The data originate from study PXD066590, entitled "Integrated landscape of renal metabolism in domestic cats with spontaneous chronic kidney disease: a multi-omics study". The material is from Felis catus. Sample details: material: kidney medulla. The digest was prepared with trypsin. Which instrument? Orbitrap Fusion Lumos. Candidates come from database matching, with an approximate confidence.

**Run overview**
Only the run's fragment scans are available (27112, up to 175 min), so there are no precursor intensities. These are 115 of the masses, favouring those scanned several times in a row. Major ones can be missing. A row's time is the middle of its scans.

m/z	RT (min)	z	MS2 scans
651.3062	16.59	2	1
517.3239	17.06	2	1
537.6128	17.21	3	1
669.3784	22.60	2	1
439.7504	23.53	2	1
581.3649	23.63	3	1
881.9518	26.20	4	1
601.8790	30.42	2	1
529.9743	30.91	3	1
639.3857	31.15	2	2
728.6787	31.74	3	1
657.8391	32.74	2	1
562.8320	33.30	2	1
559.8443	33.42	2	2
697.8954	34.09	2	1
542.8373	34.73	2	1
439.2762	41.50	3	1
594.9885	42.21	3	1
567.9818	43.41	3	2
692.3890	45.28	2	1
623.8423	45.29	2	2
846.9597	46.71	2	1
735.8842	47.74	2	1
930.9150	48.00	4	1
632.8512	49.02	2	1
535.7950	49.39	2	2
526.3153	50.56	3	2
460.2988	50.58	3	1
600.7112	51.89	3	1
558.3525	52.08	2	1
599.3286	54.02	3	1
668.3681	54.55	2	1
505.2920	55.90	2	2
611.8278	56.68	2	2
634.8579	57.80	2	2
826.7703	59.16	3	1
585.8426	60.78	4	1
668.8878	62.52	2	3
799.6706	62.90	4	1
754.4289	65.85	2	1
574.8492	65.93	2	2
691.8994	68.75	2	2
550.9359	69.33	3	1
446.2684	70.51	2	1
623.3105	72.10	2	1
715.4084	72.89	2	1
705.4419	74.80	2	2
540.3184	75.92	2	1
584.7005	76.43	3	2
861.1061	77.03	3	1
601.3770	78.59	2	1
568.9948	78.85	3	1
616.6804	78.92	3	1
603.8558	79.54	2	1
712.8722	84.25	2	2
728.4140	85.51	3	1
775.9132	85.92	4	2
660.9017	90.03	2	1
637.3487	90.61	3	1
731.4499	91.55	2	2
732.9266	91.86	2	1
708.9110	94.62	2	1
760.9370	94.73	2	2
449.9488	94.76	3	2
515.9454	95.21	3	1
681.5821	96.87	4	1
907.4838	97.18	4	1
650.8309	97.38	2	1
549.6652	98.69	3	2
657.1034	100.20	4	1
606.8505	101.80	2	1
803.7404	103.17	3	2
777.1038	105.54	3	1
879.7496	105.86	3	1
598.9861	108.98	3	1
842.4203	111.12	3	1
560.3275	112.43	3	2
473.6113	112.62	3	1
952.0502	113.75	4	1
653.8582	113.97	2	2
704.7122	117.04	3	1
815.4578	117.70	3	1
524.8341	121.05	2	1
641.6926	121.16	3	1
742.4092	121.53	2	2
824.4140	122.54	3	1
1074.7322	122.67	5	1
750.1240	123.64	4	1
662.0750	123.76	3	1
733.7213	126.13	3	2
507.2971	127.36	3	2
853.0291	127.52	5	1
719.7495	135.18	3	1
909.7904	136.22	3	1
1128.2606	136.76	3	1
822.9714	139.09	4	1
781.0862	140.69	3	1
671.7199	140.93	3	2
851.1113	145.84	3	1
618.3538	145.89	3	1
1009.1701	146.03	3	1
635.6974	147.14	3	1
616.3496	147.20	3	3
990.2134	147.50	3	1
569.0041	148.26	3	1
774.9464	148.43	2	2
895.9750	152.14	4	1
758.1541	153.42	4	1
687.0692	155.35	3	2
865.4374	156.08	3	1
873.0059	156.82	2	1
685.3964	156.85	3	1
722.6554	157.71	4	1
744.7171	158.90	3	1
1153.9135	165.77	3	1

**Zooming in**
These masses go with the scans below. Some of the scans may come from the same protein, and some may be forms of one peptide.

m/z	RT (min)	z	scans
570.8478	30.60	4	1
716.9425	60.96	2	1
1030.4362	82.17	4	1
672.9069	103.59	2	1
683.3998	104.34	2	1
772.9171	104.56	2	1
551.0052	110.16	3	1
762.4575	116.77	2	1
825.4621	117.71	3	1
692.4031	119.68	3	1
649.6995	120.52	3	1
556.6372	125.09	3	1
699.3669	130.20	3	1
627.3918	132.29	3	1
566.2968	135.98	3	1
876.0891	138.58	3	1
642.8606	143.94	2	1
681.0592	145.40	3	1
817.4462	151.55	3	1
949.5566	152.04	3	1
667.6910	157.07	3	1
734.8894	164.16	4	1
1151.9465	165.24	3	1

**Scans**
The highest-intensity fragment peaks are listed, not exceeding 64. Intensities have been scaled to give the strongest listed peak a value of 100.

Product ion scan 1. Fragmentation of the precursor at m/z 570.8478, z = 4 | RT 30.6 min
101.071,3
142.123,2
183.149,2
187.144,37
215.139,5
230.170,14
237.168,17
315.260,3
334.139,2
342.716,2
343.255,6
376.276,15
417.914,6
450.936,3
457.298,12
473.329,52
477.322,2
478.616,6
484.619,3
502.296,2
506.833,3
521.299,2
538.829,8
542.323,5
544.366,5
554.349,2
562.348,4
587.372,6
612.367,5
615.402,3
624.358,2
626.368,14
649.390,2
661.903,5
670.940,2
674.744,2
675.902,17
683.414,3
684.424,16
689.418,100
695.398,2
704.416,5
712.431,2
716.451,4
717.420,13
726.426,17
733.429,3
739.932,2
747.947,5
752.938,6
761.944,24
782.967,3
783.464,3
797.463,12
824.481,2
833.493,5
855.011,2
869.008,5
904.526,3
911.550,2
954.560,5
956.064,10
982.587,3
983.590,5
Putative peptide: TIPITREEK[+229.1629]PAVTAAPK[+229.1629]
ID confidence: 0.99
Not ruled out: none found
Ion assignments: 376.276 = y(1) | 473.329 = y(2) | 237.168 = y(2)++ | 544.366 = y(3) | 615.402 = y(4) | 716.451 = y(5) | 670.940 = y(9)++ | 689.418 = y(15)+++ | 215.139 = b(2) | 649.390 = b(9)++ | 733.429 = b(11)++ | 782.967 = b(12)++ | 833.493 = b(13)++ | 869.008 = b(14)++ | 904.526 = b(15)++ | 824.481 = b(13)-H2O++ | 187.144 = a(2) | 230.170 = whole tag | 783.464 = b(12)++ 13C

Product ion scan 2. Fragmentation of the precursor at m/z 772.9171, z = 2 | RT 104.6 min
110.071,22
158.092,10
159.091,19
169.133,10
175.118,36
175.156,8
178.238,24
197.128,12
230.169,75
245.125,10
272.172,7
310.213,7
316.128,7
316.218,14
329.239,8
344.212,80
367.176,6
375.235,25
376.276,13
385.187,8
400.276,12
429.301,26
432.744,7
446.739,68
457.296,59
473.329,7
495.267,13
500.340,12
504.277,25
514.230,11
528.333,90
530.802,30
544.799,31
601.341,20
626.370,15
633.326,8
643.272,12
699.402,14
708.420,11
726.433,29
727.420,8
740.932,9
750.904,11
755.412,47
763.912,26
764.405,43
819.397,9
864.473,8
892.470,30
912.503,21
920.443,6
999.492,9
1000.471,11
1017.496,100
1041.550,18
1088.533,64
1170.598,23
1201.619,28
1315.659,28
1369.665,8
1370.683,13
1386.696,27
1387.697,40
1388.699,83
Putative peptide: [+229.1629]-NLAPTWEELSR
ID confidence: 0.99
Not ruled out: none found
Ion assignments: 175.118 = y(1) | 375.235 = y(3) | 504.277 = y(4) | 819.397 = y(6) | 920.443 = y(7) | 1017.496 = y(8) | 1088.533 = y(9) | 1201.619 = y(10) | 344.212 = b(1) | 457.296 = b(2) | 528.333 = b(3) | 726.433 = b(5) | 912.503 = b(6) | 1041.550 = b(7) | 1170.598 = b(8) | 158.092 = y(1)-NH3 | 245.125 = y(2)-NH3 | 999.492 = y(8)-H2O | 1000.471 = y(8)-NH3 | 708.420 = b(5)-H2O | 316.218 = a(1) | 429.301 = a(2) | 500.340 = a(3) | 763.912 = prec-H2O++ | 764.405 = prec-NH3++ | 316.128 = WE internal | 367.176 = PTW-H2O internal | 385.187 = PTW internal | 514.230 = PTWE internal | 643.272 = PTWEE internal | 159.091 = W immonium | 230.169 = whole tag

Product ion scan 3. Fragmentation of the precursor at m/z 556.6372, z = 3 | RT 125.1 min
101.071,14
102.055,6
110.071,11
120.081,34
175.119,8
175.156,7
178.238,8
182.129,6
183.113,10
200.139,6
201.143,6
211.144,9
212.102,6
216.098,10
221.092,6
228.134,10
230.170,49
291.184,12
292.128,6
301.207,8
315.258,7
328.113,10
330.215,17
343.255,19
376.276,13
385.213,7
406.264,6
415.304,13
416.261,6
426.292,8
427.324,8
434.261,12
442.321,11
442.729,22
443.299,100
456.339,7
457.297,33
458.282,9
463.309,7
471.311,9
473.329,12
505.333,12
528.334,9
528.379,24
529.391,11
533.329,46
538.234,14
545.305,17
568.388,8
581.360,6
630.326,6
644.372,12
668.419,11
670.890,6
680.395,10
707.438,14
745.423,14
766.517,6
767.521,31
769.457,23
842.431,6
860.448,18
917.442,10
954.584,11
Putative peptide: [+229.1629]-GFVFQDTVEQLR
ID confidence: 0.99
Not ruled out: none found
Ion assignments: 175.119 = y(1) | 416.261 = y(3) | 545.305 = y(4) | 644.372 = y(5) | 745.423 = y(6) | 860.448 = y(7) | 434.261 = b(2) | 533.329 = b(3) | 680.395 = b(4) | 842.431 = y(7)-H2O | 406.264 = a(2) | 505.333 = a(3) | 101.071 = Q immonium | 102.055 = E immonium | 120.081 = F immonium | 230.170 = whole tag

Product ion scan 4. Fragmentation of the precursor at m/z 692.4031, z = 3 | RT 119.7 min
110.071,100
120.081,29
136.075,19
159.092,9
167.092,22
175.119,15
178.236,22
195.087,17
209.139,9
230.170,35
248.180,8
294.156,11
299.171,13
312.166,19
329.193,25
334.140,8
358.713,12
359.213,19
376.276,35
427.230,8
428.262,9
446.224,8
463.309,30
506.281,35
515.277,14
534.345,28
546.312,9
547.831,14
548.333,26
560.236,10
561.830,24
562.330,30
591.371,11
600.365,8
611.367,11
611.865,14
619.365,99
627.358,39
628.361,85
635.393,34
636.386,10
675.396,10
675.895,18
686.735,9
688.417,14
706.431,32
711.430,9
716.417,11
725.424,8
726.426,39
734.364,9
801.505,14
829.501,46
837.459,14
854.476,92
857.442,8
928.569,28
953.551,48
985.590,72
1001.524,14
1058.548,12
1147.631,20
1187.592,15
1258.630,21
Putative peptide: [+229.1629]-EFLPLVGHVQVAQVPGR
ID confidence: 0.99
Not ruled out: none found
Ion assignments: 175.119 = y(1) | 329.193 = y(3) | 428.262 = y(4) | 627.358 = y(6) | 726.426 = y(7) | 854.476 = y(8) | 953.551 = y(9) | 1147.631 = y(11) | 359.213 = b(1) | 506.281 = b(2) | 619.365 = b(3) | 716.417 = b(4) | 829.501 = b(5) | 928.569 = b(6) | 985.590 = b(7) | 561.830 = b(8)++ | 611.367 = b(9)++ | 675.396 = b(10)++ | 312.166 = y(3)-NH3 | 837.459 = y(8)-NH3 | 591.371 = a(3) | 688.417 = a(4) | 801.505 = a(5) | 167.092 = GH-CO internal | 195.087 = GH internal | 294.156 = VGH internal | 299.171 = QVA internal | 427.230 = QVAQ internal | 110.071 = H immonium | 120.081 = F immonium | 230.170 = whole tag | 562.330 = b(8)++ 13C | 611.865 = b(9)++ 13C

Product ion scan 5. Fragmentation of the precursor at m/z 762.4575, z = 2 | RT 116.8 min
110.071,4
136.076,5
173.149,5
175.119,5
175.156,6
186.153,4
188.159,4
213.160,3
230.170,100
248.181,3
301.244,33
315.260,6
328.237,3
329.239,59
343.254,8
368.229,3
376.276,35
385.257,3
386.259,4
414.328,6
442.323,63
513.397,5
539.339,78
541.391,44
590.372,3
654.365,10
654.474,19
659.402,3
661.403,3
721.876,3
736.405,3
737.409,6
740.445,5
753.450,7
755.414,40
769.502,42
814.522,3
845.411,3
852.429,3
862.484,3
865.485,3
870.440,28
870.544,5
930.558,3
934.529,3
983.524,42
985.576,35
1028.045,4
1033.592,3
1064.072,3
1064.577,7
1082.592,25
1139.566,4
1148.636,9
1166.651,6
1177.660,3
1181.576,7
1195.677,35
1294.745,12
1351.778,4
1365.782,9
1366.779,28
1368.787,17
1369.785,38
Putative peptide: [+229.1629]-VLVLDTDYK[+229.1629]
ID confidence: 0.99
Not ruled out: none found
Ion assignments: 376.276 = y(1) | 539.339 = y(2) | 654.365 = y(3) | 755.414 = y(4) | 870.440 = y(5) | 983.524 = y(6) | 1082.592 = y(7) | 1195.677 = y(8) | 329.239 = b(1) | 442.323 = b(2) | 541.391 = b(3) | 654.474 = b(4) | 769.502 = b(5) | 870.544 = b(6) | 985.576 = b(7) | 1148.636 = b(8) | 737.409 = y(4)-H2O | 852.429 = y(5)-H2O | 1064.577 = y(7)-H2O | 1177.660 = y(8)-H2O | 301.244 = a(1) | 414.328 = a(2) | 513.397 = a(3) | 753.450 = prec-H2O++ | 213.160 = LV internal | 136.076 = Y immonium | 230.170 = whole tag

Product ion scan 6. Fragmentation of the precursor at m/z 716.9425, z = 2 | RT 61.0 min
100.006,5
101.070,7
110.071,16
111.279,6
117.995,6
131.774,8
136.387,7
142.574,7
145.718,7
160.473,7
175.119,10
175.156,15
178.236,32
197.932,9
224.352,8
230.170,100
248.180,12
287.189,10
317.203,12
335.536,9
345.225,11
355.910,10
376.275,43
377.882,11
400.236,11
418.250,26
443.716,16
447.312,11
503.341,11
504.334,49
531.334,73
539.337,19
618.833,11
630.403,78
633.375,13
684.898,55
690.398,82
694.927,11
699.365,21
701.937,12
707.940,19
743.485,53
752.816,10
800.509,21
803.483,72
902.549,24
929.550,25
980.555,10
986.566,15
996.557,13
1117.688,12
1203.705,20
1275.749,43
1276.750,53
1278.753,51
Putative peptide: [+229.1629]-STLVLGEGAK[+229.1629]
ID confidence: 0.99
Not ruled out: none found
Ion assignments: 376.275 = y(1) | 447.312 = y(2) | 504.334 = y(3) | 633.375 = y(4) | 690.398 = y(5) | 803.483 = y(6) | 902.549 = y(7) | 317.203 = b(1) | 418.250 = b(2) | 531.334 = b(3) | 630.403 = b(4) | 743.485 = b(5) | 800.509 = b(6) | 929.550 = b(7) | 986.566 = b(8) | 400.236 = b(2)-H2O | 503.341 = a(3) | 707.940 = prec-H2O++ | 230.170 = whole tag

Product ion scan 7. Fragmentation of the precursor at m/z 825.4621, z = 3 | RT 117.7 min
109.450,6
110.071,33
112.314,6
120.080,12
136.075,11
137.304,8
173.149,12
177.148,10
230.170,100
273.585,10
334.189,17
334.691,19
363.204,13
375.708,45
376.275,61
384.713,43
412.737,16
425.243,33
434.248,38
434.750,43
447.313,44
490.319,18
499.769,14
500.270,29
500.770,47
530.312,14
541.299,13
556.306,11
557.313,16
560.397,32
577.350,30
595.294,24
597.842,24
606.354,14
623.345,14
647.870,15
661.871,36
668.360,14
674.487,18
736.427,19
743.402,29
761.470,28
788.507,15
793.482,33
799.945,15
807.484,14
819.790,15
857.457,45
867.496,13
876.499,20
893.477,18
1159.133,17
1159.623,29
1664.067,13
Putative peptide: [+229.1629]-YSDK[+229.1629]ELQYIDAISNK[+229.1629]
ID confidence: 0.99
Not ruled out: none found
Ion assignments: 376.275 = y(1) | 490.319 = y(2) | 577.350 = y(3) | 761.470 = y(5) | 876.499 = y(6) | 595.294 = b(3) | 541.299 = b(5)++ | 597.842 = b(6)++ | 661.871 = b(7)++ | 743.402 = b(8)++ | 799.945 = b(9)++ | 857.457 = b(10)++ | 819.790 = prec-NH3+++ | 136.075 = Y immonium | 230.170 = whole tag

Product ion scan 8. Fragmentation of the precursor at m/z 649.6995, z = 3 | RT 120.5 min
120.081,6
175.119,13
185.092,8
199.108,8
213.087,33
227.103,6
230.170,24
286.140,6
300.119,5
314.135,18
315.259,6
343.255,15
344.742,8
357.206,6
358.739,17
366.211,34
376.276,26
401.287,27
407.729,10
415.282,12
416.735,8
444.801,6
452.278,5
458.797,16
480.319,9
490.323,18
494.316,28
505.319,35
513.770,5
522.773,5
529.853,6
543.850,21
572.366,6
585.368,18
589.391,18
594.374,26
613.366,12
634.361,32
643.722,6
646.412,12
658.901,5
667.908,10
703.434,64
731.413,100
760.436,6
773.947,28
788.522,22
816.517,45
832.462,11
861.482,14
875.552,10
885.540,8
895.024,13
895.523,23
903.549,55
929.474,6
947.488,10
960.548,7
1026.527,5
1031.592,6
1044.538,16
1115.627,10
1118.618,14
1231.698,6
Putative peptide: [+229.1629]-IFVGGLSPDTPEEK[+229.1629]
ID confidence: 0.99
Not ruled out: none found
Ion assignments: 376.276 = y(1) | 505.319 = y(2) | 634.361 = y(3) | 731.413 = y(4) | 366.211 = y(4)++ | 832.462 = y(5) | 416.735 = y(5)++ | 947.488 = y(6) | 1044.538 = y(7) | 522.773 = y(7)++ | 343.255 = b(1) | 490.323 = b(2) | 589.391 = b(3) | 646.412 = b(4) | 703.434 = b(5) | 816.517 = b(6) | 903.549 = b(7) | 1115.627 = b(9) | 357.206 = y(4)-H2O++ | 407.729 = y(5)-H2O++ | 929.474 = y(6)-H2O | 1026.527 = y(7)-H2O | 513.770 = y(7)-H2O++ | 885.540 = b(7)-H2O | 315.259 = a(1) | 788.522 = a(6) | 875.552 = a(7) | 185.092 = SP internal | 199.108 = TP internal | 213.087 = PD internal | 227.103 = PE internal | 300.119 = SPD internal | 314.135 = PDT internal | 120.081 = F immonium | 230.170 = whole tag
Probable co-eluting peptide: [+229.1629]-K[+229.1629]ELSAVTFPDIIR, 3+, precursor 649.73. Ions: 175.119 = y(1) | 401.287 = y(3) | 613.366 = y(5) | 760.436 = y(6) | 861.482 = y(7) | 960.548 = y(8) | 1031.592 = y(9) | 1118.618 = y(10) | 1231.698 = y(11)

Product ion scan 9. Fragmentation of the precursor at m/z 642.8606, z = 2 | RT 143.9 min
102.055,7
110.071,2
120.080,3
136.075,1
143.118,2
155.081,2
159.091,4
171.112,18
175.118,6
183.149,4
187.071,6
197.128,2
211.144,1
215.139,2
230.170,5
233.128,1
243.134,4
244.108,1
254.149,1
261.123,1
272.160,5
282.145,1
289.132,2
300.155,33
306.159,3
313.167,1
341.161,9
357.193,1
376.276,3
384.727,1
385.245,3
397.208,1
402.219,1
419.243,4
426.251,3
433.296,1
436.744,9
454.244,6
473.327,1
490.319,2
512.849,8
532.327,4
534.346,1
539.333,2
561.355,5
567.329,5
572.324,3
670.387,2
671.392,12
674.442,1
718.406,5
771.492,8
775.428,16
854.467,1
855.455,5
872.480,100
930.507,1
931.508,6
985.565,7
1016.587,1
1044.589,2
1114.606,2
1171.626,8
Putative peptide: LGELPGWILMR
ID confidence: 0.99
Not ruled out: none found
Ion assignments: 175.118 = y(1) | 306.159 = y(2) | 419.243 = y(3) | 532.327 = y(4) | 718.406 = y(5) | 775.428 = y(6) | 872.480 = y(7) | 436.744 = y(7)++ | 985.565 = y(8) | 1114.606 = y(9) | 1171.626 = y(10) | 171.112 = b(2) | 300.155 = b(3) | 289.132 = y(2)-NH3 | 402.219 = y(3)-NH3 | 855.455 = y(7)-NH3 | 282.145 = b(3)-H2O | 143.118 = a(2) | 272.160 = a(3) | 155.081 = PG internal | 183.149 = LP-CO internal | 187.071 = GE internal | 211.144 = LP internal | 215.139 = EL-CO internal | 243.134 = EL internal | 244.108 = GW internal | 341.161 = PGW internal | 357.193 = GWI internal | 397.208 = GELP internal | 454.244 = LPGW internal | 567.329 = PGWIL internal | 102.055 = E immonium | 159.091 = W immonium

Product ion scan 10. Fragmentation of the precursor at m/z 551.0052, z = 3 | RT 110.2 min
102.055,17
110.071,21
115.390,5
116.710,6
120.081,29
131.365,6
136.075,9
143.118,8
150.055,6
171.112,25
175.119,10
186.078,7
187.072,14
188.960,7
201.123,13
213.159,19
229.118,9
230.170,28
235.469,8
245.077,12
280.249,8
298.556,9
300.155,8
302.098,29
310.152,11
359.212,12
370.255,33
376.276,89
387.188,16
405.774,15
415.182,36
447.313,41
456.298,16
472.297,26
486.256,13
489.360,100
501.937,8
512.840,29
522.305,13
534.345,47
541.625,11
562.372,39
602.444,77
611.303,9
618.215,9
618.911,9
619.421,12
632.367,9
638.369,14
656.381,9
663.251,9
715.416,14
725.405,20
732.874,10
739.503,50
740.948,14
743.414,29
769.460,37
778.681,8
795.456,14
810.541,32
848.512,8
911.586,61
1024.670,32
Putative peptide: IGEDIVITAHILK[+229.1629]
ID confidence: 0.99
Not ruled out: none found
Ion assignments: 376.276 = y(1) | 489.360 = y(2) | 602.444 = y(3) | 739.503 = y(4) | 370.255 = y(4)++ | 810.541 = y(5) | 405.774 = y(5)++ | 911.586 = y(6) | 456.298 = y(6)++ | 1024.670 = y(7) | 512.840 = y(7)++ | 562.372 = y(8)++ | 618.911 = y(9)++ | 740.948 = y(11)++ | 769.460 = y(12)++ | 171.112 = b(2) | 300.155 = b(3) | 415.182 = b(4) | 638.369 = b(12)++ | 143.118 = a(2) | 387.188 = a(4) | 187.072 = GE internal | 201.123 = DI-CO internal | 213.159 = IV internal | 229.118 = DI internal | 245.077 = ED internal | 302.098 = GED internal | 310.152 = TAH internal | 102.055 = E immonium | 110.071 = H immonium | 230.170 = whole tag

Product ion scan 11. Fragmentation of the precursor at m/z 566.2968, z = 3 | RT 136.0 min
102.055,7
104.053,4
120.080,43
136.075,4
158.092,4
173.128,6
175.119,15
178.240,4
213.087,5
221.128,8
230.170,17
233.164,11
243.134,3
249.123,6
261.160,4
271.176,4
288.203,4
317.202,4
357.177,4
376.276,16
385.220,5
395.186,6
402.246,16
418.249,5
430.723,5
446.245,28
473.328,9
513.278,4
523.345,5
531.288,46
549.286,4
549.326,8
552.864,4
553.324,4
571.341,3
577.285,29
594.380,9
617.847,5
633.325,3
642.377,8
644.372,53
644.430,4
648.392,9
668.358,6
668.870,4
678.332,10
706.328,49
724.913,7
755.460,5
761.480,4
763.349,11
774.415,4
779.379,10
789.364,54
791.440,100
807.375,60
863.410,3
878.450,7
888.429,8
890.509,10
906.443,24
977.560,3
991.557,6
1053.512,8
Putative peptide: [+229.1629]-SEMETVFLENLR
ID confidence: 0.99
Not ruled out: none found
Ion assignments: 175.119 = y(1) | 288.203 = y(2) | 402.246 = y(3) | 531.288 = y(4) | 644.372 = y(5) | 791.440 = y(6) | 890.509 = y(7) | 991.557 = y(8) | 317.202 = b(1) | 446.245 = b(2) | 577.285 = b(3) | 706.328 = b(4) | 807.375 = b(5) | 906.443 = b(6) | 1053.512 = b(7) | 158.092 = y(1)-NH3 | 271.176 = y(2)-NH3 | 385.220 = y(3)-NH3 | 513.278 = y(4)-H2O | 774.415 = y(6)-NH3 | 789.364 = b(5)-H2O | 888.429 = b(6)-H2O | 418.249 = a(2) | 549.286 = a(3) | 678.332 = a(4) | 779.379 = a(5) | 878.450 = a(6) | 233.164 = FL-CO internal | 243.134 = LE internal | 261.160 = FL internal | 357.177 = LEN internal | 102.055 = E immonium | 104.053 = M immonium | 120.080 = F immonium | 230.170 = whole tag

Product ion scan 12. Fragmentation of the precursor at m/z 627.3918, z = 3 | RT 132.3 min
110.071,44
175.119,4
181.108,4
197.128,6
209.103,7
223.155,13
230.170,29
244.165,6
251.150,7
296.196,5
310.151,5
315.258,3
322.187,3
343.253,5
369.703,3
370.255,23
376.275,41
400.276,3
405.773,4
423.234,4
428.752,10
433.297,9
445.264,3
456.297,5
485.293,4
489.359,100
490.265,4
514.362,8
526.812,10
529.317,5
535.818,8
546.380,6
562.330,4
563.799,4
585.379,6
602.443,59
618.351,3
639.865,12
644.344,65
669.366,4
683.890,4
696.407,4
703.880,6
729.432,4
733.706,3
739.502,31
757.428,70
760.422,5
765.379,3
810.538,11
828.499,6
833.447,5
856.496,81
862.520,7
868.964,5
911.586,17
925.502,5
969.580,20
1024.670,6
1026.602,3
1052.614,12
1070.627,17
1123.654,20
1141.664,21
Against scan 10, this peptide measures about 229.16 Da heavier. Recurring here: that scan's y(3), y(4), y(4)++, y(5), y(5)++, y(6), y(6)++ and y(7). Shifted by that mass: scan 10's b(2) to 400.276, b(3) to 529.317, b(4) to 644.344.
Putative peptide: [+229.1629]-IGEDIVITAHILK[+229.1629]
ID confidence: 0.99
Not ruled out: none found
Ion assignments: 376.275 = y(1) | 489.359 = y(2) | 602.443 = y(3) | 739.502 = y(4) | 370.255 = y(4)++ | 810.538 = y(5) | 405.773 = y(5)++ | 911.586 = y(6) | 456.297 = y(6)++ | 1024.670 = y(7) | 343.253 = b(1) | 400.276 = b(2) | 529.317 = b(3) | 644.344 = b(4) | 757.428 = b(5) | 856.496 = b(6) | 969.580 = b(7) | 1070.627 = b(8) | 1141.664 = b(9) | 639.865 = b(10)++ | 696.407 = b(11)++ | 1052.614 = b(8)-H2O | 1123.654 = b(9)-H2O | 315.258 = a(1) | 729.432 = a(5) | 828.499 = a(6) | 181.108 = AH-CO internal | 209.103 = AH internal | 223.155 = HI-CO internal | 251.150 = HI internal | 310.151 = TAH internal | 322.187 = AHI internal | 423.234 = ITAH internal | 110.071 = H immonium | 230.170 = whole tag

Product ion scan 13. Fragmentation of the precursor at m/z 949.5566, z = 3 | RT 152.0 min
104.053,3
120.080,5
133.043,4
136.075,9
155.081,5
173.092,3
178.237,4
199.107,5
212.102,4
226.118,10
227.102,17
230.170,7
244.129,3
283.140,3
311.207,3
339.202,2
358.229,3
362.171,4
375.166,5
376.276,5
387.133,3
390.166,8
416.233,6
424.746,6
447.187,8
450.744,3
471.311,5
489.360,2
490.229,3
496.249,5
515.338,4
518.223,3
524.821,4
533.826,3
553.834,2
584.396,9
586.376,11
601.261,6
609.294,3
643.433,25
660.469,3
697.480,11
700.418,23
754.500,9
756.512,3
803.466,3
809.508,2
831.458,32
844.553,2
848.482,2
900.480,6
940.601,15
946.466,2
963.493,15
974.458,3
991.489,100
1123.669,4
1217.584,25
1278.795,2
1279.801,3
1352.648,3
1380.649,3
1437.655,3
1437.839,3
Putative peptide: [+229.1629]-QILLGPNTGLSGGMPGALPSLPGK[+229.1629]L
ID confidence: 0.99
Not ruled out: none found
Ion assignments: 489.360 = y(2) | 643.433 = y(4) | 756.512 = y(5) | 940.601 = y(7) | 1278.795 = y(11) | 358.229 = b(1) | 471.311 = b(2) | 584.396 = b(3) | 697.480 = b(4) | 754.500 = b(5) | 1123.669 = b(9) | 104.053 = M immonium | 230.170 = whole tag | 1279.801 = y(11) 13C

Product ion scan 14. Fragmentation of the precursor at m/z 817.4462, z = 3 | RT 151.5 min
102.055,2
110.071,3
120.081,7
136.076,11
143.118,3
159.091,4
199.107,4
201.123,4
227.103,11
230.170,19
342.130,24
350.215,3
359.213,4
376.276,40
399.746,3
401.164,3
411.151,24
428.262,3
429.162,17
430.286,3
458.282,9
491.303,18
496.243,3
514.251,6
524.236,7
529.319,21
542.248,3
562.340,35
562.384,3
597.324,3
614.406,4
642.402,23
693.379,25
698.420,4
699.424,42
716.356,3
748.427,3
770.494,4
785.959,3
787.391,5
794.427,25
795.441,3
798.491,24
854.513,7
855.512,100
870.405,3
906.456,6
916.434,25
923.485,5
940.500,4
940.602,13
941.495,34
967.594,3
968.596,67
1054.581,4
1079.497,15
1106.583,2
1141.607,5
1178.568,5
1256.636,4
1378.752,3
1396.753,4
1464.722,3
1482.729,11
Putative peptide: [+229.1629]-EVALGVGIPEDSIFTMADK[+229.1629]
ID confidence: 0.99
Not ruled out: none found
Ion assignments: 376.276 = y(1) | 491.303 = y(2) | 562.340 = y(3) | 693.379 = y(4) | 794.427 = y(5) | 941.495 = y(6) | 1054.581 = y(7) | 1141.607 = y(8) | 1256.636 = y(9) | 1482.729 = y(11) | 359.213 = b(1) | 458.282 = b(2) | 529.319 = b(3) | 642.402 = b(4) | 699.424 = b(5) | 798.491 = b(6) | 855.512 = b(7) | 968.596 = b(8) | 1396.753 = b(12) | 923.485 = y(6)-H2O | 1464.722 = y(11)-H2O | 1378.752 = b(12)-H2O | 430.286 = a(2) | 614.406 = a(4) | 770.494 = a(6) | 940.602 = a(8) | 199.107 = PE-CO internal | 201.123 = SI internal | 227.103 = PE internal | 342.130 = PED internal | 429.162 = PEDS internal | 542.248 = PEDSI internal | 102.055 = E immonium | 120.081 = F immonium | 230.170 = whole tag

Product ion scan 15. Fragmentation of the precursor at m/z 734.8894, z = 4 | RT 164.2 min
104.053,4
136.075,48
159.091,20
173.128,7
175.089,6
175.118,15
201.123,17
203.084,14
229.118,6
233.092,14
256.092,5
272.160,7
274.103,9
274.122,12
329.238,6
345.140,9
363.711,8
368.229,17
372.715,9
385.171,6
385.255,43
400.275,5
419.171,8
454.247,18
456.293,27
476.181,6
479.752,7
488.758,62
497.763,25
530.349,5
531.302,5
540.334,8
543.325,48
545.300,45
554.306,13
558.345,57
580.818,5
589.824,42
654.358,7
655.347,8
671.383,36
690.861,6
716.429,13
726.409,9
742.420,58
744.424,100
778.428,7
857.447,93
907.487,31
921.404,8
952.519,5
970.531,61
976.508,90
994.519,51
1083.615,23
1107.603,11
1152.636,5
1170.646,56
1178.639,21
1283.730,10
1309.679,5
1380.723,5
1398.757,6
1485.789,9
Putative peptide: [+229.1629]-VAGTWYSLAMAASDISLLDAQSAPLR
ID confidence: 0.99
Not ruled out: none found
Ion assignments: 175.118 = y(1) | 385.255 = y(3) | 456.293 = y(4) | 543.325 = y(5) | 671.383 = y(6) | 742.420 = y(7) | 857.447 = y(8) | 970.531 = y(9) | 1083.615 = y(10) | 1170.646 = y(11) | 1283.730 = y(12) | 1398.757 = y(13) | 1485.789 = y(14) | 329.238 = b(1) | 400.275 = b(2) | 558.345 = b(4) | 744.424 = b(5) | 907.487 = b(6) | 994.519 = b(7) | 1107.603 = b(8) | 1178.639 = b(9) | 1309.679 = b(10) | 1380.723 = b(11) | 368.229 = y(3)-NH3 | 654.358 = y(6)-NH3 | 952.519 = y(9)-H2O | 1152.636 = y(11)-H2O | 540.334 = b(4)-H2O | 726.409 = b(5)-H2O | 976.508 = b(7)-H2O | 530.349 = a(4) | 716.429 = a(5) | 173.128 = SL-CO internal | 175.089 = AM-CO internal | 201.123 = SL internal | 203.084 = AM internal | 229.118 = DI internal | 256.092 = ASD-H2O internal | 272.160 = SLA internal | 274.103 = ASD internal | 274.122 = AMA internal | 345.140 = AASD internal | 104.053 = M immonium | 136.075 = Y immonium | 159.091 = W immonium

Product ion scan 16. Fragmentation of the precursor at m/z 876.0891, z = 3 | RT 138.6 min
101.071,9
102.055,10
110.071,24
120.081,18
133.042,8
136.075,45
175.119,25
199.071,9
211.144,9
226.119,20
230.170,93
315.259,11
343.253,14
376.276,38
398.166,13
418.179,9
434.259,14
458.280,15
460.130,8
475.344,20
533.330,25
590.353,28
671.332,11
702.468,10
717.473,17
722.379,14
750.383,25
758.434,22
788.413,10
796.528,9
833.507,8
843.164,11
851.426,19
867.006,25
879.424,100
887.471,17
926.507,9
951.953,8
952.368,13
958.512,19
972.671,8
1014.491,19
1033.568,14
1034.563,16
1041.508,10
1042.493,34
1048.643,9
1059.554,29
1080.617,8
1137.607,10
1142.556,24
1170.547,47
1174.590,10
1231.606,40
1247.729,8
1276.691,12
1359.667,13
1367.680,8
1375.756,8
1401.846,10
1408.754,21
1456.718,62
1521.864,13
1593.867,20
Putative peptide: [+229.1629]-GFVGC[+57.0215]EYQPQGDTAEGLNWLR
ID confidence: 0.99
Not ruled out: none found
Ion assignments: 175.119 = y(1) | 758.434 = y(6) | 887.471 = y(7) | 958.512 = y(8) | 1059.554 = y(9) | 1174.590 = y(10) | 1231.606 = y(11) | 1359.667 = y(12) | 1456.718 = y(13) | 434.259 = b(2) | 533.330 = b(3) | 590.353 = b(4) | 750.383 = b(5) | 879.424 = b(6) | 1042.493 = b(7) | 1170.547 = b(8) | 671.332 = y(12)-H2O++ | 851.426 = a(6) | 1014.491 = a(7) | 1142.556 = a(8) | 226.119 = QP internal | 398.166 = PQGD internal | 101.071 = Q immonium | 102.055 = E immonium | 120.081 = F immonium | 133.042 = C(cam) immonium | 136.075 = Y immonium | 230.170 = whole tag

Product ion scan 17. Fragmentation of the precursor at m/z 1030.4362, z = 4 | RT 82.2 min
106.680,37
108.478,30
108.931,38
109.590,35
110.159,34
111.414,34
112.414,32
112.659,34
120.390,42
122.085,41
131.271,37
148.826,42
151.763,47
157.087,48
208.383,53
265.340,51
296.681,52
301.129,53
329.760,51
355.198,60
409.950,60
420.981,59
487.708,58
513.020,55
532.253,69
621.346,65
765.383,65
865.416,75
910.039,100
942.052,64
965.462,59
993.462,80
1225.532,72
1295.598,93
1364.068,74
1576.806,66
Putative peptide: [+229.1629]-YIDEDQC[+57.0215]AAPPPDHPC[+57.0215]DSPC[+57.0215]C[+57.0215]GHGNC[+57.0215]IDGISAFR at M+1
ID confidence: 0.60
Not ruled out: none found
Ion assignments: 765.383 = y(7) | 621.346 = b(3) | 865.416 = b(5) | 993.462 = b(6) | 1295.598 = b(9)

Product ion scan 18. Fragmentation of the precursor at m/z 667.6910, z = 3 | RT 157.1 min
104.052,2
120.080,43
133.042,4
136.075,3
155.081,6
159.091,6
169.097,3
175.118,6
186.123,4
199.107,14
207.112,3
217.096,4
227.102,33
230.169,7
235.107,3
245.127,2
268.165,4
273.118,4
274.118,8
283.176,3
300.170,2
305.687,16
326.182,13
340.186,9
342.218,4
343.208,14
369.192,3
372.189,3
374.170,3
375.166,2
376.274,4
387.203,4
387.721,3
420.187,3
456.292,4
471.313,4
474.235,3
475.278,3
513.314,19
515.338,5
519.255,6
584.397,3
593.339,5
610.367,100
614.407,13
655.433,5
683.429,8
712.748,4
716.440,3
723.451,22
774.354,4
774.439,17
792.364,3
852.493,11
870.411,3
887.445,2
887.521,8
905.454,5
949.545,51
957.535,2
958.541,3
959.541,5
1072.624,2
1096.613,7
Putative peptide: FSANVSWLFPELPGLPAR
ID confidence: 0.99
Not ruled out: none found
Ion assignments: 175.118 = y(1) | 343.208 = y(3) | 456.292 = y(4) | 513.314 = y(5) | 610.367 = y(6) | 305.687 = y(6)++ | 723.451 = y(7) | 852.493 = y(8) | 949.545 = y(9) | 475.278 = y(9)++ | 1096.613 = y(10) | 235.107 = b(2) | 420.187 = b(4) | 519.255 = b(5) | 792.364 = b(7) | 905.454 = b(8) | 326.182 = y(3)-NH3 | 593.339 = y(6)-NH3 | 217.096 = b(2)-H2O | 774.354 = b(7)-H2O | 887.445 = b(8)-H2O | 207.112 = a(2) | 155.081 = PG internal | 169.097 = PA internal | 199.107 = PE-CO internal | 227.102 = PE internal | 245.127 = FP internal | 268.165 = LPG internal | 273.118 = SAN internal | 274.118 = SW internal | 300.170 = WL internal | 340.186 = PEL internal | 369.192 = SWL-H2O internal | 372.189 = SANV internal | 374.170 = FPE internal | 387.203 = SWL internal | 120.080 = F immonium | 159.091 = W immonium

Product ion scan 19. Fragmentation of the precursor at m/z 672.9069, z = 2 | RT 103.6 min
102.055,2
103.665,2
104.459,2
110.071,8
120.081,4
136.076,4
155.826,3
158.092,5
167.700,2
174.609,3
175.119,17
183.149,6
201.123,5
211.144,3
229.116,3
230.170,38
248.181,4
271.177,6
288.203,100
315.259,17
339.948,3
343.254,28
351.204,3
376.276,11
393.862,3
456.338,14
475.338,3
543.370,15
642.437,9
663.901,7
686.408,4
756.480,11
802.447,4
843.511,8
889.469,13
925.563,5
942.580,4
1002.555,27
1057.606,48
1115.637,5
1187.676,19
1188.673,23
Putative peptide: [+229.1629]-IISVNSVDLR
ID confidence: 0.99
Not ruled out: none found
Ion assignments: 175.119 = y(1) | 288.203 = y(2) | 802.447 = y(7) | 889.469 = y(8) | 1002.555 = y(9) | 343.254 = b(1) | 456.338 = b(2) | 543.370 = b(3) | 642.437 = b(4) | 756.480 = b(5) | 843.511 = b(6) | 942.580 = b(7) | 1057.606 = b(8) | 158.092 = y(1)-NH3 | 271.177 = y(2)-NH3 | 315.259 = a(1) | 663.901 = prec-H2O++ | 201.123 = IS internal | 229.116 = DL internal | 230.170 = whole tag

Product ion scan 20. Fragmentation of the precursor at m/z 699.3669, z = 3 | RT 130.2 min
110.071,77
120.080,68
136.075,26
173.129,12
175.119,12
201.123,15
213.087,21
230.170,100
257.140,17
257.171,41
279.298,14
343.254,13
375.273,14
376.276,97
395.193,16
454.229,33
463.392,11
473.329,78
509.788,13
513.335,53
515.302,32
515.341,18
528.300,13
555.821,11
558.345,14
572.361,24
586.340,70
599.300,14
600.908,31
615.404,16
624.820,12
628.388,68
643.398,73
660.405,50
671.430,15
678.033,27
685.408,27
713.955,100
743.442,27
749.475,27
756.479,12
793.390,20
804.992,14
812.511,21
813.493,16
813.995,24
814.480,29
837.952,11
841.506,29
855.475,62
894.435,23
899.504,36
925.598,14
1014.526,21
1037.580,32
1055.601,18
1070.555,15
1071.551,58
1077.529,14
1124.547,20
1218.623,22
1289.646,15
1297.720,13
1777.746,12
Putative peptide: no reliable match
Some peaks fit a peptide that may have been co-isolated: [+229.1629]-VSVGAPDLSLEAPESGIK[+229.1629]LPK[+229.1629], 4+, precursor 699.42. Ions: 376.276 = y(1) | 473.329 = y(2) | 515.341 = b(3) | 572.361 = b(4) | 643.398 = b(5) | 855.475 = b(7) | 1297.720 = b(11)

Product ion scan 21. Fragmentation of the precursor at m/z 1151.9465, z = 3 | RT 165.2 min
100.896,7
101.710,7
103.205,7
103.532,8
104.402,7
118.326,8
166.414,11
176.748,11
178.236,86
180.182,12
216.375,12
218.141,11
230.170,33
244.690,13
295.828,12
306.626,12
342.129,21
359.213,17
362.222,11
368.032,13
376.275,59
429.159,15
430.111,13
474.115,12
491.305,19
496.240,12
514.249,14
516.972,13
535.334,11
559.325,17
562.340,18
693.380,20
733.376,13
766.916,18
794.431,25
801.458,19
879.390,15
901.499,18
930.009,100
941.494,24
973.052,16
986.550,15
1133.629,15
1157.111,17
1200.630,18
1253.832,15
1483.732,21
Compared with scan 14, the neutral mass is about 1003.50 Da heavier. Recurring here: that scan's b(1), y(1), y(2), y(3), y(4), y(5) and y(6).
Putative peptide: [+229.1629]-ESLLEEFREVALGVGIPEDSIFTMADK[+229.1629]
ID confidence: 0.99
Not ruled out: none found
Ion assignments: 376.275 = y(1) | 491.305 = y(2) | 562.340 = y(3) | 693.380 = y(4) | 794.431 = y(5) | 941.494 = y(6) | 359.213 = b(1) | 559.325 = b(3) | 801.458 = b(5) | 766.916 = b(11)++ | 901.499 = b(14)++ | 930.009 = b(15)++ | 986.550 = b(16)++ | 1157.111 = b(19)++ | 1200.630 = b(20)++ | 342.129 = PED internal | 429.159 = PEDS internal | 230.170 = whole tag

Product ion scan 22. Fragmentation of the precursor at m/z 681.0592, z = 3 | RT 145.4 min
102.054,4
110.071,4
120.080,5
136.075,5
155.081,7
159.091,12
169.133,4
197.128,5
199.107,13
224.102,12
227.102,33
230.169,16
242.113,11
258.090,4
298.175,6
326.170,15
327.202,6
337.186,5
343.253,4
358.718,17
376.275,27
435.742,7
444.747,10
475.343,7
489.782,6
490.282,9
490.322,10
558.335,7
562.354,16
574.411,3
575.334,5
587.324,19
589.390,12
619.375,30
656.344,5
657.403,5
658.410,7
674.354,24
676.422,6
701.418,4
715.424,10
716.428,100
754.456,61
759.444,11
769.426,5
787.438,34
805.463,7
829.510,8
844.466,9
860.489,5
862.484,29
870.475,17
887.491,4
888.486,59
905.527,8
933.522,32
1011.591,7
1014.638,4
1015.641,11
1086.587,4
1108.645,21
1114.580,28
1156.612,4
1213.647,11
Putative peptide: [+229.1629]-LFVSEGAPGSLPVLAAAGR
ID confidence: 0.99
Not ruled out: none found
Ion assignments: 558.335 = y(6) | 657.403 = y(7) | 754.456 = y(8) | 1011.591 = y(11) | 1108.645 = y(12) | 343.253 = b(1) | 490.322 = b(2) | 589.390 = b(3) | 676.422 = b(4) | 805.463 = b(5) | 862.484 = b(6) | 933.522 = b(7) | 658.410 = b(4)-H2O | 1156.612 = b(10)-H2O | 905.527 = a(7) | 224.102 = PGS-H2O internal | 242.113 = PGS internal | 298.175 = SLP internal | 327.202 = LAAA internal | 102.054 = E immonium | 120.080 = F immonium | 230.169 = whole tag

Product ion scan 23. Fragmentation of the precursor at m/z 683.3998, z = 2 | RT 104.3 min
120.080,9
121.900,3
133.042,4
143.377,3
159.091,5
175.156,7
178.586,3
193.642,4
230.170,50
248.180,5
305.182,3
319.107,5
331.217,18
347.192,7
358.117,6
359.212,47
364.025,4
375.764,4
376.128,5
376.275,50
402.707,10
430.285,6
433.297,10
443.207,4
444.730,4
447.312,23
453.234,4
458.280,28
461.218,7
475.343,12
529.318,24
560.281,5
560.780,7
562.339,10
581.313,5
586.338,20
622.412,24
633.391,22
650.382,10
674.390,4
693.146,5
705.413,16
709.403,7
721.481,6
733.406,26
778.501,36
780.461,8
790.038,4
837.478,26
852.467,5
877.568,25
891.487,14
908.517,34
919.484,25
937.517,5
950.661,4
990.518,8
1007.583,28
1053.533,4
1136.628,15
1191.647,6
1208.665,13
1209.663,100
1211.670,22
Putative peptide: [+229.1629]-EVAGFWAK[+229.1629]
ID confidence: 0.99
Not ruled out: none found
Ion assignments: 376.275 = y(1) | 447.312 = y(2) | 633.391 = y(3) | 780.461 = y(4) | 837.478 = y(5) | 908.517 = y(6) | 1007.583 = y(7) | 359.212 = b(1) | 458.280 = b(2) | 529.318 = b(3) | 586.338 = b(4) | 733.406 = b(5) | 919.484 = b(6) | 990.518 = b(7) | 891.487 = y(6)-NH3 | 331.217 = a(1) | 430.285 = a(2) | 705.413 = a(5) | 674.390 = prec-H2O++ | 120.080 = F immonium | 159.091 = W immonium | 230.170 = whole tag

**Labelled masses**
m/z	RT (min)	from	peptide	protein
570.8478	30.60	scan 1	TIPITREEK[+229.1629]PAVTAAPK[+229.1629]	CRYAB
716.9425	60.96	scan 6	[+229.1629]-STLVLGEGAK[+229.1629]	AMBP
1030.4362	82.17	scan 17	[+229.1629]-YIDEDQC[+57.0215]AAPPPDHPC[+57.0215]DSPC[+57.0215]C[+57.0215]GHGNC[+57.0215]IDGISAFR at M+1 (uncertain)	PROC, if the peptide is right
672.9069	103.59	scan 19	[+229.1629]-IISVNSVDLR	DLG1
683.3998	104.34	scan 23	[+229.1629]-EVAGFWAK[+229.1629]	GM2A
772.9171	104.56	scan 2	[+229.1629]-NLAPTWEELSR	TXNDC5
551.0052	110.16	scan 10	IGEDIVITAHILK[+229.1629]	ACOT13
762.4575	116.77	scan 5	[+229.1629]-VLVLDTDYK[+229.1629]	LGB of Bos taurus, a contaminant
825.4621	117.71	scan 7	[+229.1629]-YSDK[+229.1629]ELQYIDAISNK[+229.1629]	BAIAP2
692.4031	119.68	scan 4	[+229.1629]-EFLPLVGHVQVAQVPGR	HYI
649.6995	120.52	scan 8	[+229.1629]-IFVGGLSPDTPEEK[+229.1629]	HNRNPD
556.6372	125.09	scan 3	[+229.1629]-GFVFQDTVEQLR	MARS1
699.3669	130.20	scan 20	no label	-
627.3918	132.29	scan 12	[+229.1629]-IGEDIVITAHILK[+229.1629]	ACOT13
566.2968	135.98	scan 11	[+229.1629]-SEMETVFLENLR	HYI
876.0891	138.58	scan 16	[+229.1629]-GFVGC[+57.0215]EYQPQGDTAEGLNWLR	HYI
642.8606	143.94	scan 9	LGELPGWILMR	ATP5MF
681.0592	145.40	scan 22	[+229.1629]-LFVSEGAPGSLPVLAAAGR	MARS1
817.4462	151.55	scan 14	[+229.1629]-EVALGVGIPEDSIFTMADK[+229.1629]	AMBP
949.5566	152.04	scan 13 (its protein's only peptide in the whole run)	[+229.1629]-QILLGPNTGLSGGMPGALPSLPGK[+229.1629]L	TOMM22 (rests on one peptide)
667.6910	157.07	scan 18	FSANVSWLFPELPGLPAR	HYI
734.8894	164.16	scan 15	[+229.1629]-VAGTWYSLAMAASDISLLDAQSAPLR	LGB of Bos taurus, a contaminant
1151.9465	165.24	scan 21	[+229.1629]-ESLLEEFREVALGVGIPEDSIFTMADK[+229.1629]	AMBP

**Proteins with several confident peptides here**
- Scans 3 and 22: 2 peptides of Methionine--tRNA ligase, cytoplasmic (MARS1, A0ABI7YV69). These scans cover residues 3-21 and 377-388 of its 908 residues.
- Scans 4, 11, 16 and 18: 4 peptides of Hydroxypyruvate isomerase (putative) (HYI, A0ABI8AF89). These scans cover residues 6-23, 209-220, 289-305 and 330-350 of its 363 residues.
- Scans 5 and 15: 2 peptides of Beta-lactoglobulin (LGB, P02754, Bos taurus), a common contaminant. These scans cover residues 31-56 and 108-116 of its 178 residues.
- Scans 6, 14 and 21: 3 peptides of Protein AMBP (AMBP, E1CJT2). These scans cover residues 66-75 and 159-185 of its 352 residues.